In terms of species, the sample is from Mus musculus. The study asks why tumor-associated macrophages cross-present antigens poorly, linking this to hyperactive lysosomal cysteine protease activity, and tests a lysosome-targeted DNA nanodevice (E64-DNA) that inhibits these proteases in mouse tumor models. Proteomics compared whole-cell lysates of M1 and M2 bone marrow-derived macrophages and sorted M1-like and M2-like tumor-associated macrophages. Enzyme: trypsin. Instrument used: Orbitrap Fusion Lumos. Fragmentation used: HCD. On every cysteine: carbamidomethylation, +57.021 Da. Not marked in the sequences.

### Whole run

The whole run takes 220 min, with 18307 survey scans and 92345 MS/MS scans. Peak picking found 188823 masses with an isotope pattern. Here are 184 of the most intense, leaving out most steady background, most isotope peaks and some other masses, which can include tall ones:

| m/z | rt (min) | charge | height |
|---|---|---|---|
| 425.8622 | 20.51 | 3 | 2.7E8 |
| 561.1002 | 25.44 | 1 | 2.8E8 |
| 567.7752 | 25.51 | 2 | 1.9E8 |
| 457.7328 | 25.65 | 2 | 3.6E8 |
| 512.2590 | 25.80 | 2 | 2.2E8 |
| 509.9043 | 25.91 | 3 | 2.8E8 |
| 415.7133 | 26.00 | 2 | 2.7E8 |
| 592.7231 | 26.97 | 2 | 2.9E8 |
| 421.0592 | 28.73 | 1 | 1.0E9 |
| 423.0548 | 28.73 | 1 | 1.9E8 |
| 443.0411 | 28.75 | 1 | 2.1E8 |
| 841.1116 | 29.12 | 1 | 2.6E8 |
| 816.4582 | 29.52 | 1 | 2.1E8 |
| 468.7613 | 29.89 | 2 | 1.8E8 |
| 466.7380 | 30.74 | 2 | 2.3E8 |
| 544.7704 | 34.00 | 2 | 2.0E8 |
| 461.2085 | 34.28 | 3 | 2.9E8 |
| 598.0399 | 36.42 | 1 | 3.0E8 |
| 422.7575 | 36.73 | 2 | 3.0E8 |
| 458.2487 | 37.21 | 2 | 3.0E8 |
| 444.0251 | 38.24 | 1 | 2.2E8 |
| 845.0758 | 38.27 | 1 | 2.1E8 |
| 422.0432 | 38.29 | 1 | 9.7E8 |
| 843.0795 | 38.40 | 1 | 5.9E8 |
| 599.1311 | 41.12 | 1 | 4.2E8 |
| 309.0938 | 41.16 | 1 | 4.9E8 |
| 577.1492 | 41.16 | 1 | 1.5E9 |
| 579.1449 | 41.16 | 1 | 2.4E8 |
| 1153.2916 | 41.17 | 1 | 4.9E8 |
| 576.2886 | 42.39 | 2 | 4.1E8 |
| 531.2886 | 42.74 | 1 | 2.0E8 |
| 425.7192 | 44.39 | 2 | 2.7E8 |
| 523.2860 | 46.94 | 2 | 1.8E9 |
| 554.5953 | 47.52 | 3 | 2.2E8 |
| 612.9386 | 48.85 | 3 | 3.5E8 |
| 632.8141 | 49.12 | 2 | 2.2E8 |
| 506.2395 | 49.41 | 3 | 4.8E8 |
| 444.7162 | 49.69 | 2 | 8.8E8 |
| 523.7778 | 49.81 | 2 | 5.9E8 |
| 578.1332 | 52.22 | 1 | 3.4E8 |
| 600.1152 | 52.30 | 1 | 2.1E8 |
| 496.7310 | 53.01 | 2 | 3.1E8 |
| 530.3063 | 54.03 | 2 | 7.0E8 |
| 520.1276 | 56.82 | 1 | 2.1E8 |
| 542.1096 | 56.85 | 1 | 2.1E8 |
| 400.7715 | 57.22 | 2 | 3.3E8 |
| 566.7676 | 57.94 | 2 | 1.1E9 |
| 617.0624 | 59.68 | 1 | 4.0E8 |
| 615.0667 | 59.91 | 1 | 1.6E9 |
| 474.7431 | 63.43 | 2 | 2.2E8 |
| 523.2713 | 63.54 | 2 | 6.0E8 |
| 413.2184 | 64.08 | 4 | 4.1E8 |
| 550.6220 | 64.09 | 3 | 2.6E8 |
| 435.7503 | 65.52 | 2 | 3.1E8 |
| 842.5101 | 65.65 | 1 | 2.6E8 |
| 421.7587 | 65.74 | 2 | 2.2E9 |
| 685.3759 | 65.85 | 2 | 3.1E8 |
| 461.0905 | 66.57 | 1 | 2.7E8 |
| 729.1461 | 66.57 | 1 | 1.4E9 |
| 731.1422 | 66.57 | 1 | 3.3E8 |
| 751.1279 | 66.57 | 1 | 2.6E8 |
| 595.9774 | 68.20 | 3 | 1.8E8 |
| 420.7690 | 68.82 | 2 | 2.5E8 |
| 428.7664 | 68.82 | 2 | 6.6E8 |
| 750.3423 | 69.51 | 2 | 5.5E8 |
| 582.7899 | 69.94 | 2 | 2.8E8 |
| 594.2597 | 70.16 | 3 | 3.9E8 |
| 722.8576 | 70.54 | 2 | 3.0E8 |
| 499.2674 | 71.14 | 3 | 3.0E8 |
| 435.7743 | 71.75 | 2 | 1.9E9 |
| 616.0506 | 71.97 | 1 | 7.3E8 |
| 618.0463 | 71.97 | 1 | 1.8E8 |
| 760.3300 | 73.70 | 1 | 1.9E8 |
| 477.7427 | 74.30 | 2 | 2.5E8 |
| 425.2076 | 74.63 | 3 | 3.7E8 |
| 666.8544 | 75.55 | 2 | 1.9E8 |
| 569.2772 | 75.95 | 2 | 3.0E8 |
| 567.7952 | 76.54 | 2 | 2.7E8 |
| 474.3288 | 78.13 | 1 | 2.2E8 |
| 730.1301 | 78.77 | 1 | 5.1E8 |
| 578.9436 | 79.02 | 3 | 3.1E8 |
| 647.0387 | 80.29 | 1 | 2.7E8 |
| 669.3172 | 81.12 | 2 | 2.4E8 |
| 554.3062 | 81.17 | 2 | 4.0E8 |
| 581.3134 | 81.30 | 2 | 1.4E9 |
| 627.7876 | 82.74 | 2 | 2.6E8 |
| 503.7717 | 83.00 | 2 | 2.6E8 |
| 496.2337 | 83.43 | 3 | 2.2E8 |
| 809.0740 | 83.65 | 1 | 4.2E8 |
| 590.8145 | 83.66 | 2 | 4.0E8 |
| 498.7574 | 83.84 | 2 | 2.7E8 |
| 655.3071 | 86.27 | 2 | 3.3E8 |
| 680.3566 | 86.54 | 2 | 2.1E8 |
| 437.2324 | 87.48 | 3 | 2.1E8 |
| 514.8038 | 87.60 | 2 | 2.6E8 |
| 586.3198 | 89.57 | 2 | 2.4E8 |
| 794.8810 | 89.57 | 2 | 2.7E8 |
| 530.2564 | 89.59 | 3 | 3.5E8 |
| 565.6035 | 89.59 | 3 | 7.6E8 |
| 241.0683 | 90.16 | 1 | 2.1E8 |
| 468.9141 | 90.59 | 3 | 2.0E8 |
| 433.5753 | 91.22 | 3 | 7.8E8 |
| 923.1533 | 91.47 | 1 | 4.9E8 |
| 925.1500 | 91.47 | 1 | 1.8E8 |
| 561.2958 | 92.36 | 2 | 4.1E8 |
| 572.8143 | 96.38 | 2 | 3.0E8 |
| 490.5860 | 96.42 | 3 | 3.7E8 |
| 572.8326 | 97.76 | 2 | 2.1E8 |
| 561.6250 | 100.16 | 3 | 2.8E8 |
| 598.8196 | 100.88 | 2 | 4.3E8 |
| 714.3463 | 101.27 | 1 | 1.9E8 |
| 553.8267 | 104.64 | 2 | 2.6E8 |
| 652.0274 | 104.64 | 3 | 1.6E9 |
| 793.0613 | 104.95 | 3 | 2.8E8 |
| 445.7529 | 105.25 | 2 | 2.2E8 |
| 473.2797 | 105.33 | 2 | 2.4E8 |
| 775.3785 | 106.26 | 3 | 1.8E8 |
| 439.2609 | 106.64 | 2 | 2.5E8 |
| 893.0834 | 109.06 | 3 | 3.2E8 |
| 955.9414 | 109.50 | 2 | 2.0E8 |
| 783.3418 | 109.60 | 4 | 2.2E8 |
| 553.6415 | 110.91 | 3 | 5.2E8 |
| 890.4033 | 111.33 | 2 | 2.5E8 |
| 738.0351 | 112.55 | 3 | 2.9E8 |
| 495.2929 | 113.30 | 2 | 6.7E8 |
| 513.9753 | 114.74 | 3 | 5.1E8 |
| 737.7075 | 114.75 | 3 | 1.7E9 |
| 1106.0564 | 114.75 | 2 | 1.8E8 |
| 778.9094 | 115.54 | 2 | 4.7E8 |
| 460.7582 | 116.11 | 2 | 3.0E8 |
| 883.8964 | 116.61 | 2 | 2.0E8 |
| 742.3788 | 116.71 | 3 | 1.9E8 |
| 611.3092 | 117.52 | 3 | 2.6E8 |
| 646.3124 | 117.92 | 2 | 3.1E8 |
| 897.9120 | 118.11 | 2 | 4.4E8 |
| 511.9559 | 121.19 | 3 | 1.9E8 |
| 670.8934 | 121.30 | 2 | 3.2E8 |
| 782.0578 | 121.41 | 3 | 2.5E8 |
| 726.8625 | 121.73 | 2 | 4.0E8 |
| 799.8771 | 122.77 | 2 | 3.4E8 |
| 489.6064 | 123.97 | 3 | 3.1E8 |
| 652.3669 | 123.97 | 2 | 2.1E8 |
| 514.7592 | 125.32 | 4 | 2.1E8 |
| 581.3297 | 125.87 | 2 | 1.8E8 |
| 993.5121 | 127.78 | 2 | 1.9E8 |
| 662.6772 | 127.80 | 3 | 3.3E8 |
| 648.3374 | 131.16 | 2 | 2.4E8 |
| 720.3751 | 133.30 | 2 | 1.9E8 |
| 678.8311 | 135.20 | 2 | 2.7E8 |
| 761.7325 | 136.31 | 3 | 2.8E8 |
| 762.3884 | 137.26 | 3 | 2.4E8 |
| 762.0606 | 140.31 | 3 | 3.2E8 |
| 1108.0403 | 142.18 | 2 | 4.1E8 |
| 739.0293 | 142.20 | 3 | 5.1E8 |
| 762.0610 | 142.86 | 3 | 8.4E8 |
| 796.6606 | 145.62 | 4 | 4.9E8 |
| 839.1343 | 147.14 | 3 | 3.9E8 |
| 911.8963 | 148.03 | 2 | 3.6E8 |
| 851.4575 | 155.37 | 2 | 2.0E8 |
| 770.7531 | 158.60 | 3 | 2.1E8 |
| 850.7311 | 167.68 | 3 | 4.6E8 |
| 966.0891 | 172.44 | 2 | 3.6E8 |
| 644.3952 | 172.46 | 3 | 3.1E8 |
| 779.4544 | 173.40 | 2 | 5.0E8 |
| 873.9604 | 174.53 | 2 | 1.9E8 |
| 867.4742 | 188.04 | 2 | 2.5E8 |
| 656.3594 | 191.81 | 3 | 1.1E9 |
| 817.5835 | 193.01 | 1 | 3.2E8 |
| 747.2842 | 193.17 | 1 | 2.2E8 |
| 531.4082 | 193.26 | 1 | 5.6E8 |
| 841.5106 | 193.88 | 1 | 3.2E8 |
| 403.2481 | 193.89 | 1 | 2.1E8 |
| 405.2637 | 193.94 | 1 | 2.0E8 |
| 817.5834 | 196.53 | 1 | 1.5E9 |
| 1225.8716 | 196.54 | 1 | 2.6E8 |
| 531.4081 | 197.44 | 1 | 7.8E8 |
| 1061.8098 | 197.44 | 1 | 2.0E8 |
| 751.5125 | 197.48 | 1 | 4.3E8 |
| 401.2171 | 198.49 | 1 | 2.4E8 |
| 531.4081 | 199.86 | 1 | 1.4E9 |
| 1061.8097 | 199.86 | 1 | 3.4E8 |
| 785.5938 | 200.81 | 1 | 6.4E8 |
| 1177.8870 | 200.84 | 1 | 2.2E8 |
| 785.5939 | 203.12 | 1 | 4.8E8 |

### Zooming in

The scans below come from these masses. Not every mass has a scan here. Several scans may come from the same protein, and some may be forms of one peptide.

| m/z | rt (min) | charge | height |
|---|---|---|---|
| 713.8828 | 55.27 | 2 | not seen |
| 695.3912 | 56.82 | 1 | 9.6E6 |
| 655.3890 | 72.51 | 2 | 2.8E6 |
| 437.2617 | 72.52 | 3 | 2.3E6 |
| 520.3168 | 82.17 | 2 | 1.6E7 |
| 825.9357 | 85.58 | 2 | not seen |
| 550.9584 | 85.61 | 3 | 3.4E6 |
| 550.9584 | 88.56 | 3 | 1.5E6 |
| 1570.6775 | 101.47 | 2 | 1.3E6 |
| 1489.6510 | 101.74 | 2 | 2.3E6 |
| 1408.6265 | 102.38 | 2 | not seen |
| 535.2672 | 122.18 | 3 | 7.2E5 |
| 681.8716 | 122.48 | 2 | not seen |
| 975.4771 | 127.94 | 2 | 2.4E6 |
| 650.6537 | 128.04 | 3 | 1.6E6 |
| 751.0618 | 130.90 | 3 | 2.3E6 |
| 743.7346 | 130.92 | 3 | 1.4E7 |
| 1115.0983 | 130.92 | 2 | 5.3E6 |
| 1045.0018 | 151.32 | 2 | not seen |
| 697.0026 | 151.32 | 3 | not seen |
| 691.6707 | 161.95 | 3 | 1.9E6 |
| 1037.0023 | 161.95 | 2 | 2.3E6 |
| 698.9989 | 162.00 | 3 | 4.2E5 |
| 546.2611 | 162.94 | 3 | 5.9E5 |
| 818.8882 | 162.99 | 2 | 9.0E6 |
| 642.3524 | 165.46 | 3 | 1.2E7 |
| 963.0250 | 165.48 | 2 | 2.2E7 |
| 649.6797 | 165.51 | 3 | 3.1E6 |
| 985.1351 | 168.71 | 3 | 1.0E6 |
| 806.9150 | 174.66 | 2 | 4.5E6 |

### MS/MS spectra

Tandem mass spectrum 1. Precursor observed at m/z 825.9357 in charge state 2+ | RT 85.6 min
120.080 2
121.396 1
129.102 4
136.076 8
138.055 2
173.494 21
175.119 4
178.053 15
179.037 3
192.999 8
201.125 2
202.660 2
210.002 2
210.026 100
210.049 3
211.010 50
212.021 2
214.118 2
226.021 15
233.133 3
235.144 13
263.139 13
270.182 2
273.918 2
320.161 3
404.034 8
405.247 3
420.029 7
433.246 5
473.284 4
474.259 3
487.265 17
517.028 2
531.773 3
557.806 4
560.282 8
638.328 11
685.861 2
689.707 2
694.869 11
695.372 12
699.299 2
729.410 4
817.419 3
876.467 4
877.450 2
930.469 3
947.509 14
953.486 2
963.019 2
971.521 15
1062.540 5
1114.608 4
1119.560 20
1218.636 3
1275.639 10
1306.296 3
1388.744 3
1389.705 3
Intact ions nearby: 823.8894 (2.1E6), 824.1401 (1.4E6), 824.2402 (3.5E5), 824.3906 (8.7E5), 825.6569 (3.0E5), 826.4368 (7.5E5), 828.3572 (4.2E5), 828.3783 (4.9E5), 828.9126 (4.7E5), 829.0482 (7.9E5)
Proposed peptides:
1. YVIGVGN[Deamidated]AFNKPQSR | very high, 99%
Source protein: Integrin alpha-M (Itgam, P05555)
Ions assigned: {"y(1) +R": 175.119, "y(4) +PQS": 487.265, "y(6) +NK": 729.410, "y(7) +F": 876.467, "y(8) +A": 947.509, "y(8)^2": 474.259, "y(9) +N[Deamidated]": 1062.540, "y(9)^2": 531.773, "y(10) +G": 1119.560, "y(10)^2": 560.282, "y(11) +V": 1218.636, "y(12) +G": 1275.639, "y(12)^2": 638.328, "y(13) +I": 1388.744, "y(13)^2": 694.869, "b(2) +YV": 263.139, "b(4) +IG": 433.246, "b(13)": 1389.705, "b(13)^2": 695.372, "y(8)-NH3": 930.469, "y(13)-H2O^2": 685.861, "a(2)": 235.144, "prec-NH3^2": 817.419, "int. GVG": 214.118, "int. VIG": 270.182, "immonium F": 120.080, "immonium Y": 136.076}

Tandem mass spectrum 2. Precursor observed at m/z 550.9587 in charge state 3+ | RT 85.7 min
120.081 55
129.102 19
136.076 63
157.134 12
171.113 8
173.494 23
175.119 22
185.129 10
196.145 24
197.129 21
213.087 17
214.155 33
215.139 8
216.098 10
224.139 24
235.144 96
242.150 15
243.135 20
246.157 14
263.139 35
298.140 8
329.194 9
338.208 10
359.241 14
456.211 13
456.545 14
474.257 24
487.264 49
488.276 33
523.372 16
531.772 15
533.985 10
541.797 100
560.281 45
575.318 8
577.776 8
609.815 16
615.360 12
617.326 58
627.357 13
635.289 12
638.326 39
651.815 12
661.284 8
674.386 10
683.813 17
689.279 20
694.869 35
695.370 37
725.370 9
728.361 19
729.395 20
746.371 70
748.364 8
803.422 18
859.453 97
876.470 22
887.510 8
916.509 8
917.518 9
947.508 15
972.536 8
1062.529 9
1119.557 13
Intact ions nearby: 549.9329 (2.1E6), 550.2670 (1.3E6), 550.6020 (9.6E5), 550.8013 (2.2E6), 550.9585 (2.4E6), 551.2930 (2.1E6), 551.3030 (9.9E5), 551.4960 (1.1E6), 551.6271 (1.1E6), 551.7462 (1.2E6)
Same neutral mass as scan 1, in a different charge state and at about the same time. The peaks in common include that scan's y(8), y(8)^2, y(9), y(9)^2, y(10), y(10)^2, y(12)^2 and y(13)^2.
Proposed peptides:
1. YVIGVGN[Deamidated]AFNKPQSR | very high, 99%
Source protein: Integrin alpha-M (Itgam, P05555)
Ions assigned: {"y(1) +R": 175.119, "y(4) +PQS": 487.264, "y(5) +K": 615.360, "y(6) +N": 729.395, "y(7) +F": 876.470, "y(8) +A": 947.508, "y(8)^2": 474.257, "y(9) +N[Deamidated]": 1062.529, "y(9)^2": 531.772, "y(10) +G": 1119.557, "y(10)^2": 560.281, "y(11)^2 +V": 609.815, "y(12)^2 +G": 638.326, "y(13)^2 +I": 694.869, "b(2) +YV": 263.139, "a(2)": 235.144, "int. IG": 171.113, "int. QS": 216.098, "immonium F": 120.081, "immonium Y": 136.076, "y(13)^2+i": 695.370}

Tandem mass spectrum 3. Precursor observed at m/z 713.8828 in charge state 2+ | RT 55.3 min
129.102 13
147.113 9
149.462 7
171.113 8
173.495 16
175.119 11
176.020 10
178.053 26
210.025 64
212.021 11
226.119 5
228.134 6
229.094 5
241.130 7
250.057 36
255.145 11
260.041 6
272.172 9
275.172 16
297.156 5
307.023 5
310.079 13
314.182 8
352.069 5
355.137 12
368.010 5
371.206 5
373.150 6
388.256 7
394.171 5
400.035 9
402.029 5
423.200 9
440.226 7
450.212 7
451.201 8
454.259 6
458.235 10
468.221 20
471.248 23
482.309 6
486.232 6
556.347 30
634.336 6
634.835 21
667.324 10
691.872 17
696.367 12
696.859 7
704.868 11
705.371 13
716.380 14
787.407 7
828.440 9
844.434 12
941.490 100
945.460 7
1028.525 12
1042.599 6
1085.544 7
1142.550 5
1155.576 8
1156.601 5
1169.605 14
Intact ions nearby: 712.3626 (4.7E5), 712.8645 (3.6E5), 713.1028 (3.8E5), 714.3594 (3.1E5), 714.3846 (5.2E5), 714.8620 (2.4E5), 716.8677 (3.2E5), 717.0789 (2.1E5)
Proposed peptides:
1. TRGGQVSVCPLPR | high, 90%
Source protein: Integrin alpha-M (Itgam, P05555)
Ions assigned: {"y(1) +R": 175.119, "y(2) +P": 272.172, "y(4) +PL": 482.309, "y(6)^2 +VC": 371.206, "y(7) +S": 828.440, "y(11)": 1169.605, "b(9)": 945.460, "y(2)-NH3": 255.145, "b(2)-NH3": 241.130, "prec-H2O^2": 704.868, "prec-NH3^2": 705.371}

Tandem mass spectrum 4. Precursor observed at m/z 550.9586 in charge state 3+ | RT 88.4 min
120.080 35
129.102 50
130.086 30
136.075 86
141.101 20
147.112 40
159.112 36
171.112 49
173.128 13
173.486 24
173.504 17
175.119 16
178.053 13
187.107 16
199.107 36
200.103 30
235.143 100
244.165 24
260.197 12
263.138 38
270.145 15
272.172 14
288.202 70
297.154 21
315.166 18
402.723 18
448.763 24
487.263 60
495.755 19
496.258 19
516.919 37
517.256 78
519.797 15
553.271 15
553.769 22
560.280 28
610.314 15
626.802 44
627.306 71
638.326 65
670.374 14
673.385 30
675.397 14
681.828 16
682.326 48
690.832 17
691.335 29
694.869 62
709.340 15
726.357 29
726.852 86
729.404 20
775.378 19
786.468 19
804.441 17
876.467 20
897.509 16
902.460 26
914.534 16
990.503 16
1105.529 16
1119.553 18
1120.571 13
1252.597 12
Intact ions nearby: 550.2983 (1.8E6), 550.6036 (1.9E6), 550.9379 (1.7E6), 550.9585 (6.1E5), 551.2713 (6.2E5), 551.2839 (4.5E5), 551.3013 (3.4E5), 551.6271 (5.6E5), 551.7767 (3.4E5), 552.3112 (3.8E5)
Same precursor as scan 2, but 3 min later. Recurring here: scan 2's y(1), y(4), y(6), y(7), y(10), y(10)^2, y(12)^2 and y(13)^2.
Proposed peptides:
1. YVIGVGN[Deamidated]AFNKPQSR | high, 95%
Source protein: Integrin alpha-M (Itgam, P05555)
Ions assigned: {"y(1) +R": 175.119, "y(4) +PQS": 487.263, "y(6) +NK": 729.404, "y(7) +F": 876.467, "y(10) +GN[Deamidated]A": 1119.553, "y(10)^2": 560.280, "y(12)^2 +GV": 638.326, "y(13)^2 +I": 694.869, "b(2) +YV": 263.138, "a(2)": 235.143, "immonium F": 120.080, "immonium Y": 136.075}

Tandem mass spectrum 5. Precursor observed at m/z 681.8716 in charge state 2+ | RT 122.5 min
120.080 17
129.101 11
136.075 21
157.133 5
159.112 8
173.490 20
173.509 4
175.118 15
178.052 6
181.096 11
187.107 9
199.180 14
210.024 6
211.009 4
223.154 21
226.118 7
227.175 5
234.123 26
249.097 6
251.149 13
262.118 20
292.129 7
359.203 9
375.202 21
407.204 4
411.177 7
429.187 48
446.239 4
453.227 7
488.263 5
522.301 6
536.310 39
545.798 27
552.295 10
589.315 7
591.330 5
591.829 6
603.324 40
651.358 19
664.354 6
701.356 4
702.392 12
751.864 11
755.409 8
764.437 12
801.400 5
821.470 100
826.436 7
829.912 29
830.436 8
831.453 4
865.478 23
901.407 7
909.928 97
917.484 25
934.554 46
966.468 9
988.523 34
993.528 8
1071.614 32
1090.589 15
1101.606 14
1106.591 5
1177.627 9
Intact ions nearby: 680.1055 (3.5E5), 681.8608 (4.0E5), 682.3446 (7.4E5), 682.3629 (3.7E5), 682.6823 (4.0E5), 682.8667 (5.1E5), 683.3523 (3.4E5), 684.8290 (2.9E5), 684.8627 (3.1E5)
Proposed peptides:
1. YQHIGLVVMFR | very high, 99%
Source protein: Integrin alpha-M (Itgam, P05555)
Ions assigned: {"y(1) +R": 175.118, "y(3) +MF": 453.227, "y(4) +V": 552.295, "y(5) +V": 651.358, "y(7) +GL": 821.470, "y(8) +I": 934.554, "y(9) +H": 1071.614, "y(9)^2": 536.310, "b(2) +YQ": 292.129, "b(3) +H": 429.187, "y(10)-NH3^2": 591.829, "b(3)-H2O": 411.177, "immonium F": 120.080, "immonium Y": 136.075}
Another precursor seems to contribute: NFLASQVPFPSR [z=2] - b(2) 262.118, y(3) 359.203, b(3) 375.202, b(4) 446.239, y(5) 603.324, y(6) 702.392, y(8) 917.484, y(9) 988.523, y(10) 1101.606

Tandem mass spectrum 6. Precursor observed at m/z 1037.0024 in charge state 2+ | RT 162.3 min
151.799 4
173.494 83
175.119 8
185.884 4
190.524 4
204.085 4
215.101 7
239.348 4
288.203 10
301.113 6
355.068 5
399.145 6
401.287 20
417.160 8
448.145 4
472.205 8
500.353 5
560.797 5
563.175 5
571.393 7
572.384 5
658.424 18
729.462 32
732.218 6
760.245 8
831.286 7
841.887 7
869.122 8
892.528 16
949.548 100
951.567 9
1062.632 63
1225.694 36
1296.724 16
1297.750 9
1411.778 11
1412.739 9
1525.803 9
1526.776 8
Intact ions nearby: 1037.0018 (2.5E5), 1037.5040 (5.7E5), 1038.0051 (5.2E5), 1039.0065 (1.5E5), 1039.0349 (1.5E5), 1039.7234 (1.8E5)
Proposed peptides:
1. VDSDMNDAYLGYASAVILR | very high, 99%
Source protein: Integrin alpha-M (Itgam, P05555)
Ions assigned: {"y(1) +R": 175.119, "y(2) +L": 288.203, "y(3) +I": 401.287, "y(4) +V": 500.353, "y(5) +A": 571.393, "y(6) +S": 658.424, "y(7) +A": 729.462, "y(8) +Y": 892.528, "y(9) +G": 949.548, "y(10) +L": 1062.632, "y(11) +Y": 1225.694, "y(12) +A": 1296.724, "y(14) +ND": 1525.803, "b(2) +VD": 215.101, "b(4) +SD": 417.160, "b(4)-H2O": 399.145, "b(7)-NH3": 760.245, "b(8)-NH3": 831.286, "int. NDA": 301.113}

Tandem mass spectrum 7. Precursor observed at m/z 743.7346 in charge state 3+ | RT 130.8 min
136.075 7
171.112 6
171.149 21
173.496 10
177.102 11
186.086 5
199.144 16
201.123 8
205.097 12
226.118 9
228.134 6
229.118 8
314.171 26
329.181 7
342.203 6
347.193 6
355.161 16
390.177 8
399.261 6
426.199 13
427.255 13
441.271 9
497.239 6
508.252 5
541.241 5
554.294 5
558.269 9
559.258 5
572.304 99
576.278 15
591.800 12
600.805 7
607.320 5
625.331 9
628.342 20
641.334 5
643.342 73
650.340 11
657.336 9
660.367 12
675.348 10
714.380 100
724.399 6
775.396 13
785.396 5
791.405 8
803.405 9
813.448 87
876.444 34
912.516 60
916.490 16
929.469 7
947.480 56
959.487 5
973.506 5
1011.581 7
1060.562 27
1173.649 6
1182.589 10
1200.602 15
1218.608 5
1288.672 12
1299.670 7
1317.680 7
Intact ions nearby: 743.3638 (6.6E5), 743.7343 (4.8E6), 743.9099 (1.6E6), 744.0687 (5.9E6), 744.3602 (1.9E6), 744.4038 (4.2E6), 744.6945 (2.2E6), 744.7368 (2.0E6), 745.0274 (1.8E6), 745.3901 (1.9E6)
Proposed peptides:
1. GFGQSVVQLGGTSVVVAAPQEAK | very high, 99%
Source protein: a variant or close relative of Integrin alpha-M (Itgam, P05555)
Ions assigned: {"y(3) +EAK": 347.193, "y(5) +PQ": 572.304, "y(6) +A": 643.342, "y(7) +A": 714.380, "y(8) +V": 813.448, "y(9) +V": 912.516, "y(10) +V": 1011.581, "b(2) +GF": 205.097, "b(4) +GQ": 390.177, "b(6) +SV": 576.278, "b(7) +V": 675.348, "b(8) +Q": 803.405, "b(9) +L": 916.490, "b(10) +G": 973.506, "b(13) +GTS": 1218.608, "b(14) +V": 1317.680, "y(2)-NH3": 201.123, "y(3)-H2O": 329.181, "y(5)-H2O": 554.294, "y(6)-H2O": 625.331, "b(6)-H2O": 558.269, "b(7)-H2O": 657.336, "b(8)-H2O": 785.396, "b(13)-H2O": 1200.602, "b(14)-H2O": 1299.670, "a(2)": 177.102, "int. LG": 171.112, "int. GQ": 186.086, "int. PQ": 226.118, "int. VQ": 228.134, "int. PQE": 355.161, "int. APQE": 426.199}
Another precursor seems to contribute: VVDLLATDADIVSR [z=2] - b(2) 199.144, b(3) 314.171, b(4) 427.255, y(6) 660.367, y(7) 775.396, y(8) 876.444, y(9) 947.480, y(10) 1060.562, y(11) 1173.649, y(12) 1288.672

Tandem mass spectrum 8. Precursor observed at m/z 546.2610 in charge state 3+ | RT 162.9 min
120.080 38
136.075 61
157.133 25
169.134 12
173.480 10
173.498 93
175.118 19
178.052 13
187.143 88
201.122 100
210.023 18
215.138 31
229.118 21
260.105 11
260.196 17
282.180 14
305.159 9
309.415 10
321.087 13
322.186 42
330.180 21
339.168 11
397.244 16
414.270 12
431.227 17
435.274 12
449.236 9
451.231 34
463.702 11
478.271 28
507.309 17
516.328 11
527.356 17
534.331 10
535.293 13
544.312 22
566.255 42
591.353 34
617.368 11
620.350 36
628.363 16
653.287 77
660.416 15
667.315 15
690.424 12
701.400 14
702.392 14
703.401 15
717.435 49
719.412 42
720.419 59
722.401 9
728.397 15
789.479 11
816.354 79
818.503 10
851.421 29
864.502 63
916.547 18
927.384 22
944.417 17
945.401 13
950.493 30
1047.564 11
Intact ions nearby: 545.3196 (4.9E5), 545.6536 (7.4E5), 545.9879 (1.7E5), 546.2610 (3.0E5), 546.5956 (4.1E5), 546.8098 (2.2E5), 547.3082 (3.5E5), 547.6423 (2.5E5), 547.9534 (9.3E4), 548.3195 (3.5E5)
Proposed peptides:
1. TLFSLMQYSDEFR | very high, 99%
Source protein: Integrin alpha-M (Itgam, P05555)
Ions assigned: {"y(1) +R": 175.118, "y(2) +F": 322.186, "y(3) +E": 451.231, "y(4) +D": 566.255, "y(5) +S": 653.287, "y(6) +Y": 816.354, "y(7) +Q": 944.417, "b(2) +TL": 215.138, "b(4) +FS": 449.236, "y(2)-NH3": 305.159, "y(7)-NH3": 927.384, "y(7)-H2O^2": 463.702, "b(4)-H2O": 431.227, "b(5)-H2O": 544.312, "a(2)": 187.143, "immonium F": 120.080, "immonium Y": 136.075}
Another precursor seems to contribute: APLVPPGSPVVNALFR [z=3] - b(3) 282.180, y(3) 435.274, y(5) 620.350, y(6) 719.412

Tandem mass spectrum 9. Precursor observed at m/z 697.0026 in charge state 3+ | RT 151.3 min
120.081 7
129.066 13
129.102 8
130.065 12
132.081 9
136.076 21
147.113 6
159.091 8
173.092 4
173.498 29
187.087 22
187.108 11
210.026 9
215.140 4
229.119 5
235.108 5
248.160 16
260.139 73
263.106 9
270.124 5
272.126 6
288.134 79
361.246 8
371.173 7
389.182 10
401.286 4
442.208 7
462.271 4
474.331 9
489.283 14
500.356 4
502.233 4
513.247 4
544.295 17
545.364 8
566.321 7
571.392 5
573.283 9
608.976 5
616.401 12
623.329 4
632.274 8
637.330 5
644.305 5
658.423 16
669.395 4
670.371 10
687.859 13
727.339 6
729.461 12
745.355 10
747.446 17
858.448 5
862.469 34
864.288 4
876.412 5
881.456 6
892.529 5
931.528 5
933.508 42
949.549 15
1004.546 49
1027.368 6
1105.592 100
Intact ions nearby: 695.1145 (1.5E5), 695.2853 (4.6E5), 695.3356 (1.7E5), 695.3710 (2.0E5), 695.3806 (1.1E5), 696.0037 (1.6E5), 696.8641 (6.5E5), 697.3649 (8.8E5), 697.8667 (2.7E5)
Compared with scan 6, the neutral mass is about 16.00 Da heavier. Recurring here: scan 6's y(3), y(4), y(5), y(6), y(7), y(8) and y(9).
Proposed peptides:
1. VDSDM[Oxidation]NDAYLGYASAVILR | high, 90%
Source protein: Integrin alpha-M (Itgam, P05555)
Ions assigned: {"y(3) +ILR": 401.286, "y(4) +V": 500.356, "y(5) +A": 571.392, "y(6) +S": 658.423, "y(7) +A": 729.461, "y(8) +Y": 892.529, "y(9) +G": 949.549, "b(9)": 1027.368, "y(9)-H2O": 931.528, "a(2)": 187.108, "immonium Y": 136.076}
Another precursor seems to contribute: TWTAADMAALITK [z=2] - y(1) 147.113, y(2) 248.160, b(2) 288.134, y(3) 361.246, b(3) 389.182, y(4) 474.331, y(5) 545.364, y(6) 616.401, y(7) 747.446, y(8) 862.469, y(9) 933.508, y(10) 1004.546, y(11) 1105.592

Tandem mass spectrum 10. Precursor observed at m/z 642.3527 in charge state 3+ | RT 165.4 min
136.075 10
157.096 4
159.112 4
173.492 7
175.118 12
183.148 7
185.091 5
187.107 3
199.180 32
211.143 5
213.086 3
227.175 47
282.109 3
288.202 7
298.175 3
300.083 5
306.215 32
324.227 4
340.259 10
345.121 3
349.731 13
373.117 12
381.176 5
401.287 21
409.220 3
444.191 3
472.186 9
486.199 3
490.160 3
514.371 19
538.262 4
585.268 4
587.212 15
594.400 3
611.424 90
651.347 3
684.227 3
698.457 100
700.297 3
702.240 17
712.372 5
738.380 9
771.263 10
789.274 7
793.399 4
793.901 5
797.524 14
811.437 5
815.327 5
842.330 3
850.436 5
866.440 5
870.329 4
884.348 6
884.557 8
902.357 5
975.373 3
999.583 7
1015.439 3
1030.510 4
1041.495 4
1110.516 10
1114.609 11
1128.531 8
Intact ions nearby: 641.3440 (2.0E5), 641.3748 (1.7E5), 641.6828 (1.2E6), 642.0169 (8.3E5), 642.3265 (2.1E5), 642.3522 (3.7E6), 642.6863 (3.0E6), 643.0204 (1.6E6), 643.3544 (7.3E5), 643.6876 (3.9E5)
Proposed peptides:
1. LILPDCVDDSVSPIILR | very high, 99%
Source protein: Integrin alpha-M (Itgam, P05555)
Ions assigned: {"y(1) +R": 175.118, "y(2) +L": 288.202, "y(3) +I": 401.287, "y(4) +I": 514.371, "y(5) +P": 611.424, "y(5)^2": 306.215, "y(6) +S": 698.457, "y(6)^2": 349.731, "y(7) +V": 797.524, "y(8) +S": 884.557, "y(9) +D": 999.583, "y(10) +D": 1114.609, "y(14)^2": 793.399, "b(2) +LI": 227.175, "b(3) +L": 340.259, "b(6) +PDC": 712.372, "b(7) +V": 811.437, "b(9) +DD": 1041.495, "b(10) +S": 1128.531, "y(5)-NH3": 594.400, "b(10)-H2O": 1110.516, "a(2)": 199.180, "int. SP-CO": 157.096, "int. SV-CO": 159.112, "int. LP-CO": 183.148, "int. SP": 185.091, "int. SV": 187.107, "int. LP": 211.143, "int. PD": 213.086, "int. SPI": 298.175, "int. ILP": 324.227, "int. PDC": 373.117, "int. PDCV": 472.186, "int. LPDC": 486.199, "int. DCVD": 490.160, "int. PDCVD": 587.212, "int. PDCVDD": 702.240, "y(14)^2+i": 793.901}
Another precursor seems to contribute: LLQQVAQIYQSIEFSR [z=3] - y(3) 409.220, y(4) 538.262, y(5) 651.347, y(6) 738.380, y(7) 866.440

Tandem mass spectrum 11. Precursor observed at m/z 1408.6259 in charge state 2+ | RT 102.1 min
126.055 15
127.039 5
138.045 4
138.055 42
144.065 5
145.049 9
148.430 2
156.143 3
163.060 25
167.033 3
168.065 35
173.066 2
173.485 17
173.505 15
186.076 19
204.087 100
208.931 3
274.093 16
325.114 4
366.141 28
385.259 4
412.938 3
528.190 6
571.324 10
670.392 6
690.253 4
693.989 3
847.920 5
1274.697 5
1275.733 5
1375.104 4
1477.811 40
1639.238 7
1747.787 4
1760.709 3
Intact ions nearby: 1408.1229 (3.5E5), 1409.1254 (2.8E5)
Proposed peptides:
1. LN[Glycan:HexNAc2Hex7]YTLVGEPLR picked at isotope +1 | high, 90%
Source protein: Integrin alpha-M (Itgam, P05555)
Ions assigned: {"y(3) +PLR": 385.259, "y(5) +GE": 571.324, "y(6) +V": 670.392, "ox HexNAc fragment": 138.055, "ox HexNAc fragment": 144.065, "ox HexNAc-2H2O": 168.065, "ox HexNAc-H2O": 186.076, "ox HexNAc": 204.087, "ox HexHexNAc": 366.141, "ox Hex2HexNAc": 528.190, "Y0": 1274.697, "Y1": 1477.811}

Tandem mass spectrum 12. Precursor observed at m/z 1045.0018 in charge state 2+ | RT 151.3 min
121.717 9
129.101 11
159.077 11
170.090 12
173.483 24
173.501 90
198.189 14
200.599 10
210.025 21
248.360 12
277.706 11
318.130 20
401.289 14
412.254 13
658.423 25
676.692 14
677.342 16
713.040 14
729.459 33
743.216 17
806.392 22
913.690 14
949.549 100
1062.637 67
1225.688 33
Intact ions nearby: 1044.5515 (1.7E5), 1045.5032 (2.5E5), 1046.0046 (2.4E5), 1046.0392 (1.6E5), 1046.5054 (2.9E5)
Same neutral mass as scan 9, in a different charge state and at about the same time. Shared peaks include that scan's y(3), y(6), y(7) and y(9).
Proposed peptides:
1. VDSDM[Oxidation]NDAYLGYASAVILR | high, 90%
Source protein: Integrin alpha-M (Itgam, P05555)
Ions assigned: {"y(3) +ILR": 401.289, "y(6) +SAV": 658.423, "y(7) +A": 729.459, "y(9) +GY": 949.549, "y(10) +L": 1062.637, "y(11) +Y": 1225.688, "int. AS": 159.077}

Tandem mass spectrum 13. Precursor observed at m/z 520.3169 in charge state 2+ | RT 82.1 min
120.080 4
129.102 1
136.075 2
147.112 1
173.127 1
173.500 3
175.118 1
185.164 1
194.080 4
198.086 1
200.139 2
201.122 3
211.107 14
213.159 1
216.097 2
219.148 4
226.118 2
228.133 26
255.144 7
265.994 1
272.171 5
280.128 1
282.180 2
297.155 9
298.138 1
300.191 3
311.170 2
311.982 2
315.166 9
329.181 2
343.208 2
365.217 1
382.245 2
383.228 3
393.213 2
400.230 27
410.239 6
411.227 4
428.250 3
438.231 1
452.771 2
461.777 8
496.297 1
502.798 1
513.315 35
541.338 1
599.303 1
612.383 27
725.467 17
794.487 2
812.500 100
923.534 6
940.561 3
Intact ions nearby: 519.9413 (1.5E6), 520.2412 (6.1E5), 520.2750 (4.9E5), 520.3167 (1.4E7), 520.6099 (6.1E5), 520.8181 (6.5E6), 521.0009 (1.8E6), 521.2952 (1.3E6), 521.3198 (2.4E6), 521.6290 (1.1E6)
Proposed peptides:
1. VQSLVLGAPR | very high, 99%
Source protein: Integrin alpha-M (Itgam, P05555)
Ions assigned: {"y(1) +R": 175.118, "y(2) +P": 272.171, "y(3) +A": 343.208, "y(4) +G": 400.230, "y(5) +L": 513.315, "y(6) +V": 612.383, "y(7) +L": 725.467, "y(8) +S": 812.500, "y(9) +Q": 940.561, "b(2) +VQ": 228.133, "b(3) +S": 315.166, "b(4) +L": 428.250, "y(2)-NH3": 255.144, "y(8)-H2O": 794.487, "y(9)-NH3": 923.534, "y(9)-H2O^2": 461.777, "b(2)-NH3": 211.107, "b(3)-H2O": 297.155, "b(3)-NH3": 298.138, "b(4)-H2O": 410.239, "b(4)-NH3": 411.227, "a(2)": 200.139, "int. SL-CO": 173.127, "int. LV-CO": 185.164, "int. QS-H2O": 198.086, "int. SL": 201.122, "int. LV": 213.159, "int. QS": 216.097, "int. GAP": 226.118, "int. SLV-H2O": 282.180, "int. SLV": 300.191, "int. QSL-H2O": 311.170, "int. QSL": 329.181}

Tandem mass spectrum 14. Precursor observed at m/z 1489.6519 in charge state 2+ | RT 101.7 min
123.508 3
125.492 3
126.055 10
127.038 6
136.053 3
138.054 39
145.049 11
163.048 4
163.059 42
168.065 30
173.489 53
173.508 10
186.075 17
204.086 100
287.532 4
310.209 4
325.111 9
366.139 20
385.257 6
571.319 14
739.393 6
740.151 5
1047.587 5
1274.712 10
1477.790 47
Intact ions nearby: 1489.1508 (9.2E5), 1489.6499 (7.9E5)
Proposed peptides:
1. LN[Glycan:HexNAc2Hex8]YTLVGEPLR picked at isotope +1 | high, 90%
Source protein: Integrin alpha-M (Itgam, P05555)
Ions assigned: {"y(3) +PLR": 385.257, "y(5) +GE": 571.319, "y(9)": 1047.587, "ox HexNAc fragment": 138.054, "ox HexNAc-2H2O": 168.065, "ox HexNAc-H2O": 186.075, "ox HexNAc": 204.086, "ox HexHexNAc": 366.139, "Y1^2": 739.393, "Y0": 1274.712, "Y1": 1477.790}

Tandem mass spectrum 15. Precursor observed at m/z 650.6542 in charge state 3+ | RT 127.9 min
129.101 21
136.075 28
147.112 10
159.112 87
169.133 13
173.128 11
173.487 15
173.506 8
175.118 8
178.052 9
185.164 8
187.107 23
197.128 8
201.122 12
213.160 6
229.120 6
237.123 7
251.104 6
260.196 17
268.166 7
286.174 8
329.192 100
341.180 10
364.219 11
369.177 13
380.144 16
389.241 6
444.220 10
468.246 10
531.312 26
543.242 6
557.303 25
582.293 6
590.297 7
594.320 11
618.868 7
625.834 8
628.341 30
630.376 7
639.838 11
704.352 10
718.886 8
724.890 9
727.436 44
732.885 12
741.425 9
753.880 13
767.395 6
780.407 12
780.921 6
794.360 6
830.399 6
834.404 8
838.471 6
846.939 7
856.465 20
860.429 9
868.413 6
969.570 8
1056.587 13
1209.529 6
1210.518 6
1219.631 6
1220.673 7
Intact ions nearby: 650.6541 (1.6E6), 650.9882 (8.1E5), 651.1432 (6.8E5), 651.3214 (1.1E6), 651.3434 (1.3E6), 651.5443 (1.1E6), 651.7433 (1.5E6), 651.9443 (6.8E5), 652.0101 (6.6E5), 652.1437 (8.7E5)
Proposed peptides:
1. EGDIQSTVTYDLALDPGR | very high, 99%
Source protein: a variant or close relative of Integrin alpha-M (Itgam, P05555)
Ions assigned: {"y(1) +R": 175.118, "y(3) +PG": 329.192, "y(4) +D": 444.220, "y(5) +L": 557.303, "y(6) +A": 628.341, "y(7) +L": 741.425, "y(11)": 1219.631, "y(13)^2 +ST": 704.352, "b(5)": 543.242, "b(8) +STV": 830.399, "b(11) +TYD": 1209.529, "int. TYD": 380.144, "immonium Y": 136.075}

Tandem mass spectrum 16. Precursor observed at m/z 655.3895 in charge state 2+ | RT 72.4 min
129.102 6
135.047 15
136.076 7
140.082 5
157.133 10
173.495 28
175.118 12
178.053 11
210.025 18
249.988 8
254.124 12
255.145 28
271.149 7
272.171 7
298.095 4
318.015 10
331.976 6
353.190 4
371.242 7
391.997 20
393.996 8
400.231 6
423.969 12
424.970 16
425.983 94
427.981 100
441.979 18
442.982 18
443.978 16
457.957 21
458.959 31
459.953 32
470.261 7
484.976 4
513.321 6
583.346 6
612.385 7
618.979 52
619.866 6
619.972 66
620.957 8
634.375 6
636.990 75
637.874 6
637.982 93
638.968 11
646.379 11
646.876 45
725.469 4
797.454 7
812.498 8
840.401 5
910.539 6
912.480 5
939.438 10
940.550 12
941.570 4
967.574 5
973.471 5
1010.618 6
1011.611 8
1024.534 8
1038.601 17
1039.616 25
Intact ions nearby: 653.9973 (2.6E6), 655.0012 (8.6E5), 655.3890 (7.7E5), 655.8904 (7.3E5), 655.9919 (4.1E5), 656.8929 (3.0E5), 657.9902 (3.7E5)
Relative to scan 13, this peptide measures about 270.15 Da heavier. Recurring here: that scan's y(1), y(2), y(4), y(5), y(6), y(7), y(8) and y(9).
Proposed peptides:
1. NRVQSLVLGAPR | very high, 99%
Source protein: Integrin alpha-M (Itgam, P05555)
Ions assigned: {"y(1) +R": 175.118, "y(2) +P": 272.171, "y(4) +GA": 400.231, "y(5) +L": 513.321, "y(6) +V": 612.385, "y(7) +L": 725.469, "y(8) +S": 812.498, "y(9) +Q": 940.550, "y(10) +V": 1039.616, "b(2) +NR": 271.149, "b(7)": 797.454, "b(8) +L": 910.539, "b(9) +G": 967.574, "b(10) +A": 1038.601, "y(2)-NH3": 255.145, "b(2)-NH3": 254.124, "b(3)-NH3": 353.190, "prec-H2O^2": 646.379, "prec-NH3^2": 646.876}

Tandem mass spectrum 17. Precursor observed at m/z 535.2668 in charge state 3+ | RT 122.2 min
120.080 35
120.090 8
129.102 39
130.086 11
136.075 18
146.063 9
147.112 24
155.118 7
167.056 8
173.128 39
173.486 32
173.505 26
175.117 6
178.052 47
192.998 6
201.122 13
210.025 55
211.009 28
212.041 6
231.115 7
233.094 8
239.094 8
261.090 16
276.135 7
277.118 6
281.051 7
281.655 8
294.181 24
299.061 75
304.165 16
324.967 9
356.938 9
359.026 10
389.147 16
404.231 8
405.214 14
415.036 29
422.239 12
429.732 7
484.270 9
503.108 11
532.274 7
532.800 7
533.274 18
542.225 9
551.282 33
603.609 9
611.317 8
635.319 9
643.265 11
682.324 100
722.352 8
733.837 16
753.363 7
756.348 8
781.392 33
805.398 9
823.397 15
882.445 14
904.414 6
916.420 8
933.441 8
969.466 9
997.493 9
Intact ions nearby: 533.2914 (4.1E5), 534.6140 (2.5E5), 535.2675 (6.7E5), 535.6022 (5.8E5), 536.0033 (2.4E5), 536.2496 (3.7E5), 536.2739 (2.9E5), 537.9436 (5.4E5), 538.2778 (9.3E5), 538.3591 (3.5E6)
Proposed peptides:
1. MKEFVSTVMEQFK | very high, 98%
Source protein: Integrin alpha-M (Itgam, P05555)
Ions assigned: {"y(1) +K": 147.112, "y(2) +F": 294.181, "y(3) +Q": 422.239, "y(4) +E": 551.282, "y(5) +M": 682.324, "y(6) +V": 781.392, "y(7) +T": 882.445, "y(8) +S": 969.466, "b(5)": 635.319, "b(6) +S": 722.352, "b(7) +T": 823.397, "y(1)-H2O": 129.102, "y(1)-NH3": 130.086, "y(3)-H2O": 404.231, "y(3)-NH3": 405.214, "y(4)-H2O": 533.274, "b(7)-H2O": 805.398, "int. MEQ": 389.147, "immonium F": 120.080}

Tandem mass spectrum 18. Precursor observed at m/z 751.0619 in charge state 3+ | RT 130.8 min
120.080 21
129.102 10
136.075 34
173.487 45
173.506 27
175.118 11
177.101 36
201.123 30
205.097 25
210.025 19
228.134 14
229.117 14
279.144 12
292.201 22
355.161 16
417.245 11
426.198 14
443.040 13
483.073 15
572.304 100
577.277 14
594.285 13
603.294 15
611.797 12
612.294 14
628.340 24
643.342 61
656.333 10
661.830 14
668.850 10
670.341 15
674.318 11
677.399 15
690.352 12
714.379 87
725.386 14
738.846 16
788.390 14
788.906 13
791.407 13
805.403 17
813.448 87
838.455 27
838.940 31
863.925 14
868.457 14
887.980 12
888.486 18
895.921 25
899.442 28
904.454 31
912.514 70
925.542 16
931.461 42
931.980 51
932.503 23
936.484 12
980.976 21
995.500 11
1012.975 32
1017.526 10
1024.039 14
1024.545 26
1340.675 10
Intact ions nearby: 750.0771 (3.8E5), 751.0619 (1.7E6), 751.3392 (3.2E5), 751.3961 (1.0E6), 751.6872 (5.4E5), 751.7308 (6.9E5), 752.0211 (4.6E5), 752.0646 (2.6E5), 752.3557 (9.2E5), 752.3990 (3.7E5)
Proposed peptides: unknown

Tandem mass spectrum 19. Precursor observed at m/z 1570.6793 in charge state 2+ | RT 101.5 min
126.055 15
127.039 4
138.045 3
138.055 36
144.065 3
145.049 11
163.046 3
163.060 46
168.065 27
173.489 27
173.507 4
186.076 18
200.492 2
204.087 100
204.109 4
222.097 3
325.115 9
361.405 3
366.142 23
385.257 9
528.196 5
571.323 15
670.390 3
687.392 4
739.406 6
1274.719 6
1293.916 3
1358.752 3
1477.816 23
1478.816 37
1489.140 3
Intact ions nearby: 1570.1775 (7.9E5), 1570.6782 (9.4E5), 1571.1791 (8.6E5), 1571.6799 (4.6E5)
Proposed peptides:
1. LN[Glycan:HexNAc2Hex9]YTLVGEPLR picked at isotope +1 | high, 90%
Source protein: Integrin alpha-M (Itgam, P05555)
Ions assigned: {"y(3) +PLR": 385.257, "y(5) +GE": 571.323, "y(6) +V": 670.390, "ox HexNAc fragment": 138.055, "ox HexNAc fragment": 144.065, "ox HexNAc-2H2O": 168.065, "ox HexNAc-H2O": 186.076, "ox HexNAc": 204.087, "ox HexHexNAc": 366.142, "ox Hex2HexNAc": 528.196, "Y1^2": 739.406, "Y0": 1274.719, "Y1": 1477.816, "Y1+i": 1478.816}

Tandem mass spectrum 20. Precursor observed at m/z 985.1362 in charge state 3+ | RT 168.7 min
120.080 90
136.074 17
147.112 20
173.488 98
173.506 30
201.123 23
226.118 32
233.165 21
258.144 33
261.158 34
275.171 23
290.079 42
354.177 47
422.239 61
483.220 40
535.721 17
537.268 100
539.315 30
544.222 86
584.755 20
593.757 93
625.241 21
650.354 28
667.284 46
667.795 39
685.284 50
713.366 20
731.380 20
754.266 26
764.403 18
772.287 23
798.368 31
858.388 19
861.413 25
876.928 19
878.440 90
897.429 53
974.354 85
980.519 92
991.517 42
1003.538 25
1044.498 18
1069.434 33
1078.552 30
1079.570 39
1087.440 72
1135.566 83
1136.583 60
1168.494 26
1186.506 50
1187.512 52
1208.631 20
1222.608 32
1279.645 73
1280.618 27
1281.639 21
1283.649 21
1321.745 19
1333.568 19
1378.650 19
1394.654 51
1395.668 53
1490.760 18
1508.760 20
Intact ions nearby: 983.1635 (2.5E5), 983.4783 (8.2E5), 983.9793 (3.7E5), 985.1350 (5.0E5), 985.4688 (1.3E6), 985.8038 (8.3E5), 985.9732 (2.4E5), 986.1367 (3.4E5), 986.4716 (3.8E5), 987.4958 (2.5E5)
Proposed peptides:
1. ECPQQESDIVFLIDGSGSINNIDFQK | very high, 99%
Source protein: Integrin alpha-M (Itgam, P05555)
Ions assigned: {"y(1) +K": 147.112, "y(2) +Q": 275.171, "y(3) +F": 422.239, "y(4) +D": 537.268, "y(5) +I": 650.354, "y(6) +N": 764.403, "y(7) +N": 878.440, "y(8) +I": 991.517, "y(9) +S": 1078.552, "y(10) +G": 1135.566, "y(11) +S": 1222.608, "y(12) +G": 1279.645, "y(13) +D": 1394.654, "b(2) +EC": 290.079, "b(6)": 772.287, "b(8) +SD": 974.354, "b(9) +I": 1087.440, "b(10) +V": 1186.506, "b(11) +F": 1333.568, "y(2)-NH3": 258.144, "y(7)-NH3": 861.413, "b(5)-H2O": 625.241, "b(9)-H2O": 1069.434, "b(10)-H2O": 1168.494, "int. SI": 201.123, "int. PQ": 226.118, "int. FL-CO": 233.165, "int. FL": 261.158, "int. PQQ": 354.177, "int. PQQE": 483.220, "immonium F": 120.080, "b(10)+i": 1187.512, "y(13)+i": 1395.668}

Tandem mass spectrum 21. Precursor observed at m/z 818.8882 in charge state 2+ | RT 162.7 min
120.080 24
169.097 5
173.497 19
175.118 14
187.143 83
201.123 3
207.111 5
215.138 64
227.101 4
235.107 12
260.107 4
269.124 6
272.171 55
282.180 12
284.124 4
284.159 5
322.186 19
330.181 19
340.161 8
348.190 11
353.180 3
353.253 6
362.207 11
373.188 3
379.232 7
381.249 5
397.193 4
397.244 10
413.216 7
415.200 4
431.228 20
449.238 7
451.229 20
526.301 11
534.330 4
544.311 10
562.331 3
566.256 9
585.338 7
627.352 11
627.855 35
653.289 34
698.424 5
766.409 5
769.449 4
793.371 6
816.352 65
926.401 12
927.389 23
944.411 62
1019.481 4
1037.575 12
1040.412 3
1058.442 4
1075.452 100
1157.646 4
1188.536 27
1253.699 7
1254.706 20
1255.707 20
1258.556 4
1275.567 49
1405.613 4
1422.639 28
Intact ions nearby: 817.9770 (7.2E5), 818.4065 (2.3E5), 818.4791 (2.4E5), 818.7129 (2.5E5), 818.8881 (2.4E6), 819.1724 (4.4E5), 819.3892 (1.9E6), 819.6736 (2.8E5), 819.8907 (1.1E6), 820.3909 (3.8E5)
The same neutral mass as scan 8, in a different charge state and at about the same time. The peaks in common include scan 8's b(4), y(1), y(2), y(3), y(4), y(5), y(6) and y(7).
Proposed peptides:
1. TLFSLMQYSDEFR | very high, 99%
Source protein: Integrin alpha-M (Itgam, P05555)
Ions assigned: {"y(1) +R": 175.118, "y(2) +F": 322.186, "y(3) +E": 451.229, "y(4) +D": 566.256, "y(5) +S": 653.289, "y(6) +Y": 816.352, "y(7) +Q": 944.411, "y(8) +M": 1075.452, "y(9) +L": 1188.536, "y(10) +S": 1275.567, "y(11) +F": 1422.639, "b(2) +TL": 215.138, "b(3) +F": 362.207, "b(4) +S": 449.238, "y(7)-H2O": 926.401, "y(7)-NH3": 927.389, "y(11)-NH3": 1405.613, "b(4)-H2O": 431.228, "b(5)-H2O": 544.311, "a(2)": 187.143, "int. SL": 201.123, "int. FS-CO": 207.111, "int. FS": 235.107, "int. MQ": 260.107, "int. LFS-H2O": 330.181, "int. LFS": 348.190, "int. LMQ": 373.188, "immonium F": 120.080}

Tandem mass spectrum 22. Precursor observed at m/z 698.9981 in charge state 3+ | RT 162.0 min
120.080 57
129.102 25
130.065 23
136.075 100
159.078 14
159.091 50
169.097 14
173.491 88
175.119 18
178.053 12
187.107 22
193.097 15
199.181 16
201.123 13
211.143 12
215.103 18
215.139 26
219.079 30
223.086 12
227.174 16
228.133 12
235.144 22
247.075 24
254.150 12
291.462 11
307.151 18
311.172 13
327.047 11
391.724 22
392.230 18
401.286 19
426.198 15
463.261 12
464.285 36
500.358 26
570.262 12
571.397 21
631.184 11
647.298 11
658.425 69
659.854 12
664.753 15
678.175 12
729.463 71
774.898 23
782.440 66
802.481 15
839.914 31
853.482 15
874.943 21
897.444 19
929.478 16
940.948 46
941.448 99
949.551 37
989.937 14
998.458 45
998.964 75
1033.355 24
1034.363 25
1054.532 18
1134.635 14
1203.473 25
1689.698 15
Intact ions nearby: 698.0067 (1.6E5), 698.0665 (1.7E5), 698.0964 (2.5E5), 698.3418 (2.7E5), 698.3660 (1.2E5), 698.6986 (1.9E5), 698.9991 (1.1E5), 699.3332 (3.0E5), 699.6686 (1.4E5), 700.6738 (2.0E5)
Relative to scan 6, this peptide measures about 21.98 Da heavier. Recurring here: that scan's b(2), y(1), y(3), y(4), y(5), y(6), y(7) and y(9).
Proposed peptides:
1. VDSDMNDAYLGYASAVILR, carrying a sodium ion in place of a proton (+21.982 Da) at an undetermined site | high, 90%
Source protein: Integrin alpha-M (Itgam, P05555)
Ions assigned: {"y(1) +R": 175.119, "y(3) +IL": 401.286, "y(4) +V": 500.358, "y(5) +A": 571.397, "y(6) +S": 658.425, "y(7) +A": 729.463, "y(9) +GY": 949.551, "y(15)^2": 839.914, "y(17)^2 +SD": 940.948, "y(18)^2 +D": 998.458, "b(2) +VD": 215.103, "b(9)": 1033.355, "b(11) +LG": 1203.473, "y(18)-NH3^2": 989.937, "a(2)": 187.107, "immonium Y": 136.075, "y(17)^2+i": 941.448, "y(18)^2+i": 998.964, "b(9)+i": 1034.363}

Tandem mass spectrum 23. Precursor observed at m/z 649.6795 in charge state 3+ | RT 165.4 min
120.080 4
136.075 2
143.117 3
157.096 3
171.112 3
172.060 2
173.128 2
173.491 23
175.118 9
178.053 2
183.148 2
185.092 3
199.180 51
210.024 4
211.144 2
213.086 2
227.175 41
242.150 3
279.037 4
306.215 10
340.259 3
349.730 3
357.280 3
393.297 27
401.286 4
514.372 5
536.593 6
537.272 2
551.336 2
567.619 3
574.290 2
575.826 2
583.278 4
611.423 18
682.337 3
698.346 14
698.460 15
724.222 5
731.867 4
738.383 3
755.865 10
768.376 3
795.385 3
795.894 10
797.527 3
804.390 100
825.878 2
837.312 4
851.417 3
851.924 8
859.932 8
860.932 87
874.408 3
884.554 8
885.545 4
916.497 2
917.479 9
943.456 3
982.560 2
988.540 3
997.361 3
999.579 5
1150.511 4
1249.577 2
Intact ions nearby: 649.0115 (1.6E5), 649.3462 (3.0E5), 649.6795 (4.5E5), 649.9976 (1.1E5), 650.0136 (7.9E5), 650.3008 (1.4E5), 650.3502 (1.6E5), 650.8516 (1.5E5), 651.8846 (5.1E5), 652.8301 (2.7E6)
Against scan 10, the neutral mass is about 21.98 Da heavier. Shared peaks include that scan's y(4), y(5), y(5)^2, y(6), y(6)^2, y(7), y(8) and y(9). Moved by the same mass, divided by the ion's charge: that scan's b(10) to 1150.511, y(14)^2 to 804.390.
Proposed peptides:
1. LILPDCVDDSVSPIILR with a sodium ion in place of a proton (+21.982 Da) (unlocalised) | high, 90%
Source protein: Integrin alpha-M (Itgam, P05555)
Ions assigned: {"y(1) +R": 175.118, "y(3) +IL": 401.286, "y(4) +I": 514.372, "y(5) +P": 611.423, "y(5)^2": 306.215, "y(6) +S": 698.460, "y(6)^2": 349.730, "y(7) +V": 797.527, "y(8) +S": 884.554, "y(9) +D": 999.579, "y(12)^2 +CVD[Cation:Na]": 698.346, "y(13)^2 +D": 755.865, "y(14)^2 +P": 804.390, "y(14)^3": 536.593, "y(15)^2 +L": 860.932, "y(15)^3": 574.290, "y(16)^2 +I": 917.479, "b(2) +LI": 227.175, "b(3) +L": 340.259, "b(10)": 1150.511, "b(11) +V": 1249.577, "y(9)-NH3": 982.560, "y(14)-H2O^2": 795.385, "y(15)-H2O^2": 851.924, "a(2)": 199.180, "int. SP-CO": 157.096, "int. LP-CO": 183.148, "int. SP": 185.092, "int. LP": 211.144, "int. PD": 213.086, "int. PDCVD[Cation:Na]D": 724.222}

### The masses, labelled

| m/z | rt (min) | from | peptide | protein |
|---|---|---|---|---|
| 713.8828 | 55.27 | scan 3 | TRGGQVSVCPLPR | Itgam |
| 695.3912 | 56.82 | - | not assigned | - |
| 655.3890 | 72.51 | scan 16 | NRVQSLVLGAPR | Itgam |
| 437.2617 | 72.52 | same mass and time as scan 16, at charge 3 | NRVQSLVLGAPR | Itgam |
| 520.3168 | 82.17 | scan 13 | VQSLVLGAPR | Itgam |
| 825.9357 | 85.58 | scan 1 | YVIGVGN[Deamidated]AFNKPQSR | Itgam |
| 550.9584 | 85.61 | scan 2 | YVIGVGN[Deamidated]AFNKPQSR | Itgam |
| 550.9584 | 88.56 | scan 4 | YVIGVGN[Deamidated]AFNKPQSR | Itgam |
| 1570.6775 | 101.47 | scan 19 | LN[Glycan:HexNAc2Hex9]YTLVGEPLR picked at isotope +1 | Itgam |
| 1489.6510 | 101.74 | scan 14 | LN[Glycan:HexNAc2Hex8]YTLVGEPLR picked at isotope +1 | Itgam |
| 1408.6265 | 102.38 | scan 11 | LN[Glycan:HexNAc2Hex7]YTLVGEPLR picked at isotope +1 | Itgam |
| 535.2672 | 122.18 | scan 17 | MKEFVSTVMEQFK | Itgam |
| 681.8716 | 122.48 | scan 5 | YQHIGLVVMFR | Itgam |
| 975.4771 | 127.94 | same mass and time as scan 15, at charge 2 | EGDIQSTVTYDLALDPGR | a variant or close relative of Itgam |
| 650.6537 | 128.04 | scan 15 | EGDIQSTVTYDLALDPGR | a variant or close relative of Itgam |
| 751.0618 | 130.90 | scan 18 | not assigned | - |
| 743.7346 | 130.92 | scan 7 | GFGQSVVQLGGTSVVVAAPQEAK | a variant or close relative of Itgam |
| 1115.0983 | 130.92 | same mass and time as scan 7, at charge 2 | GFGQSVVQLGGTSVVVAAPQEAK | a variant or close relative of Itgam |
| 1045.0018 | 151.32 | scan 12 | VDSDM[Oxidation]NDAYLGYASAVILR | Itgam |
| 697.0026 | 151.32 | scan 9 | VDSDM[Oxidation]NDAYLGYASAVILR | Itgam |
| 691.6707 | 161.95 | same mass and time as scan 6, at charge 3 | VDSDMNDAYLGYASAVILR | Itgam |
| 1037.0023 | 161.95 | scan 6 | VDSDMNDAYLGYASAVILR | Itgam |
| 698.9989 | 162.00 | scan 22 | VDSDMNDAYLGYASAVILR + a sodium ion in place of a proton (+21.982 Da) (site open) | Itgam |
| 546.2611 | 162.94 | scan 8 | TLFSLMQYSDEFR | Itgam |
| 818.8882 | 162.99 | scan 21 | TLFSLMQYSDEFR | Itgam |
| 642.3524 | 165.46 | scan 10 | LILPDCVDDSVSPIILR | Itgam |
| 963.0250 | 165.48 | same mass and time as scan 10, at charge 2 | LILPDCVDDSVSPIILR | Itgam |
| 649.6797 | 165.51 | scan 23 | LILPDCVDDSVSPIILR with a sodium ion in place of a proton (+21.982 Da); the site is not settled | Itgam |
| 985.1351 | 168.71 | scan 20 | ECPQQESDIVFLIDGSGSINNIDFQK | Itgam |
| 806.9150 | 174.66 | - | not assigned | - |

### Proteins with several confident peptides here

- Scans 1, 2, 3, 4, 5, 6, 7, 8, 9, 10, 11, 12, 13, 14, 15, 16, 17, 19, 20, 21, 22 and 23: 13 peptides of Integrin alpha-M (Itgam, P05555) or of its close relatives.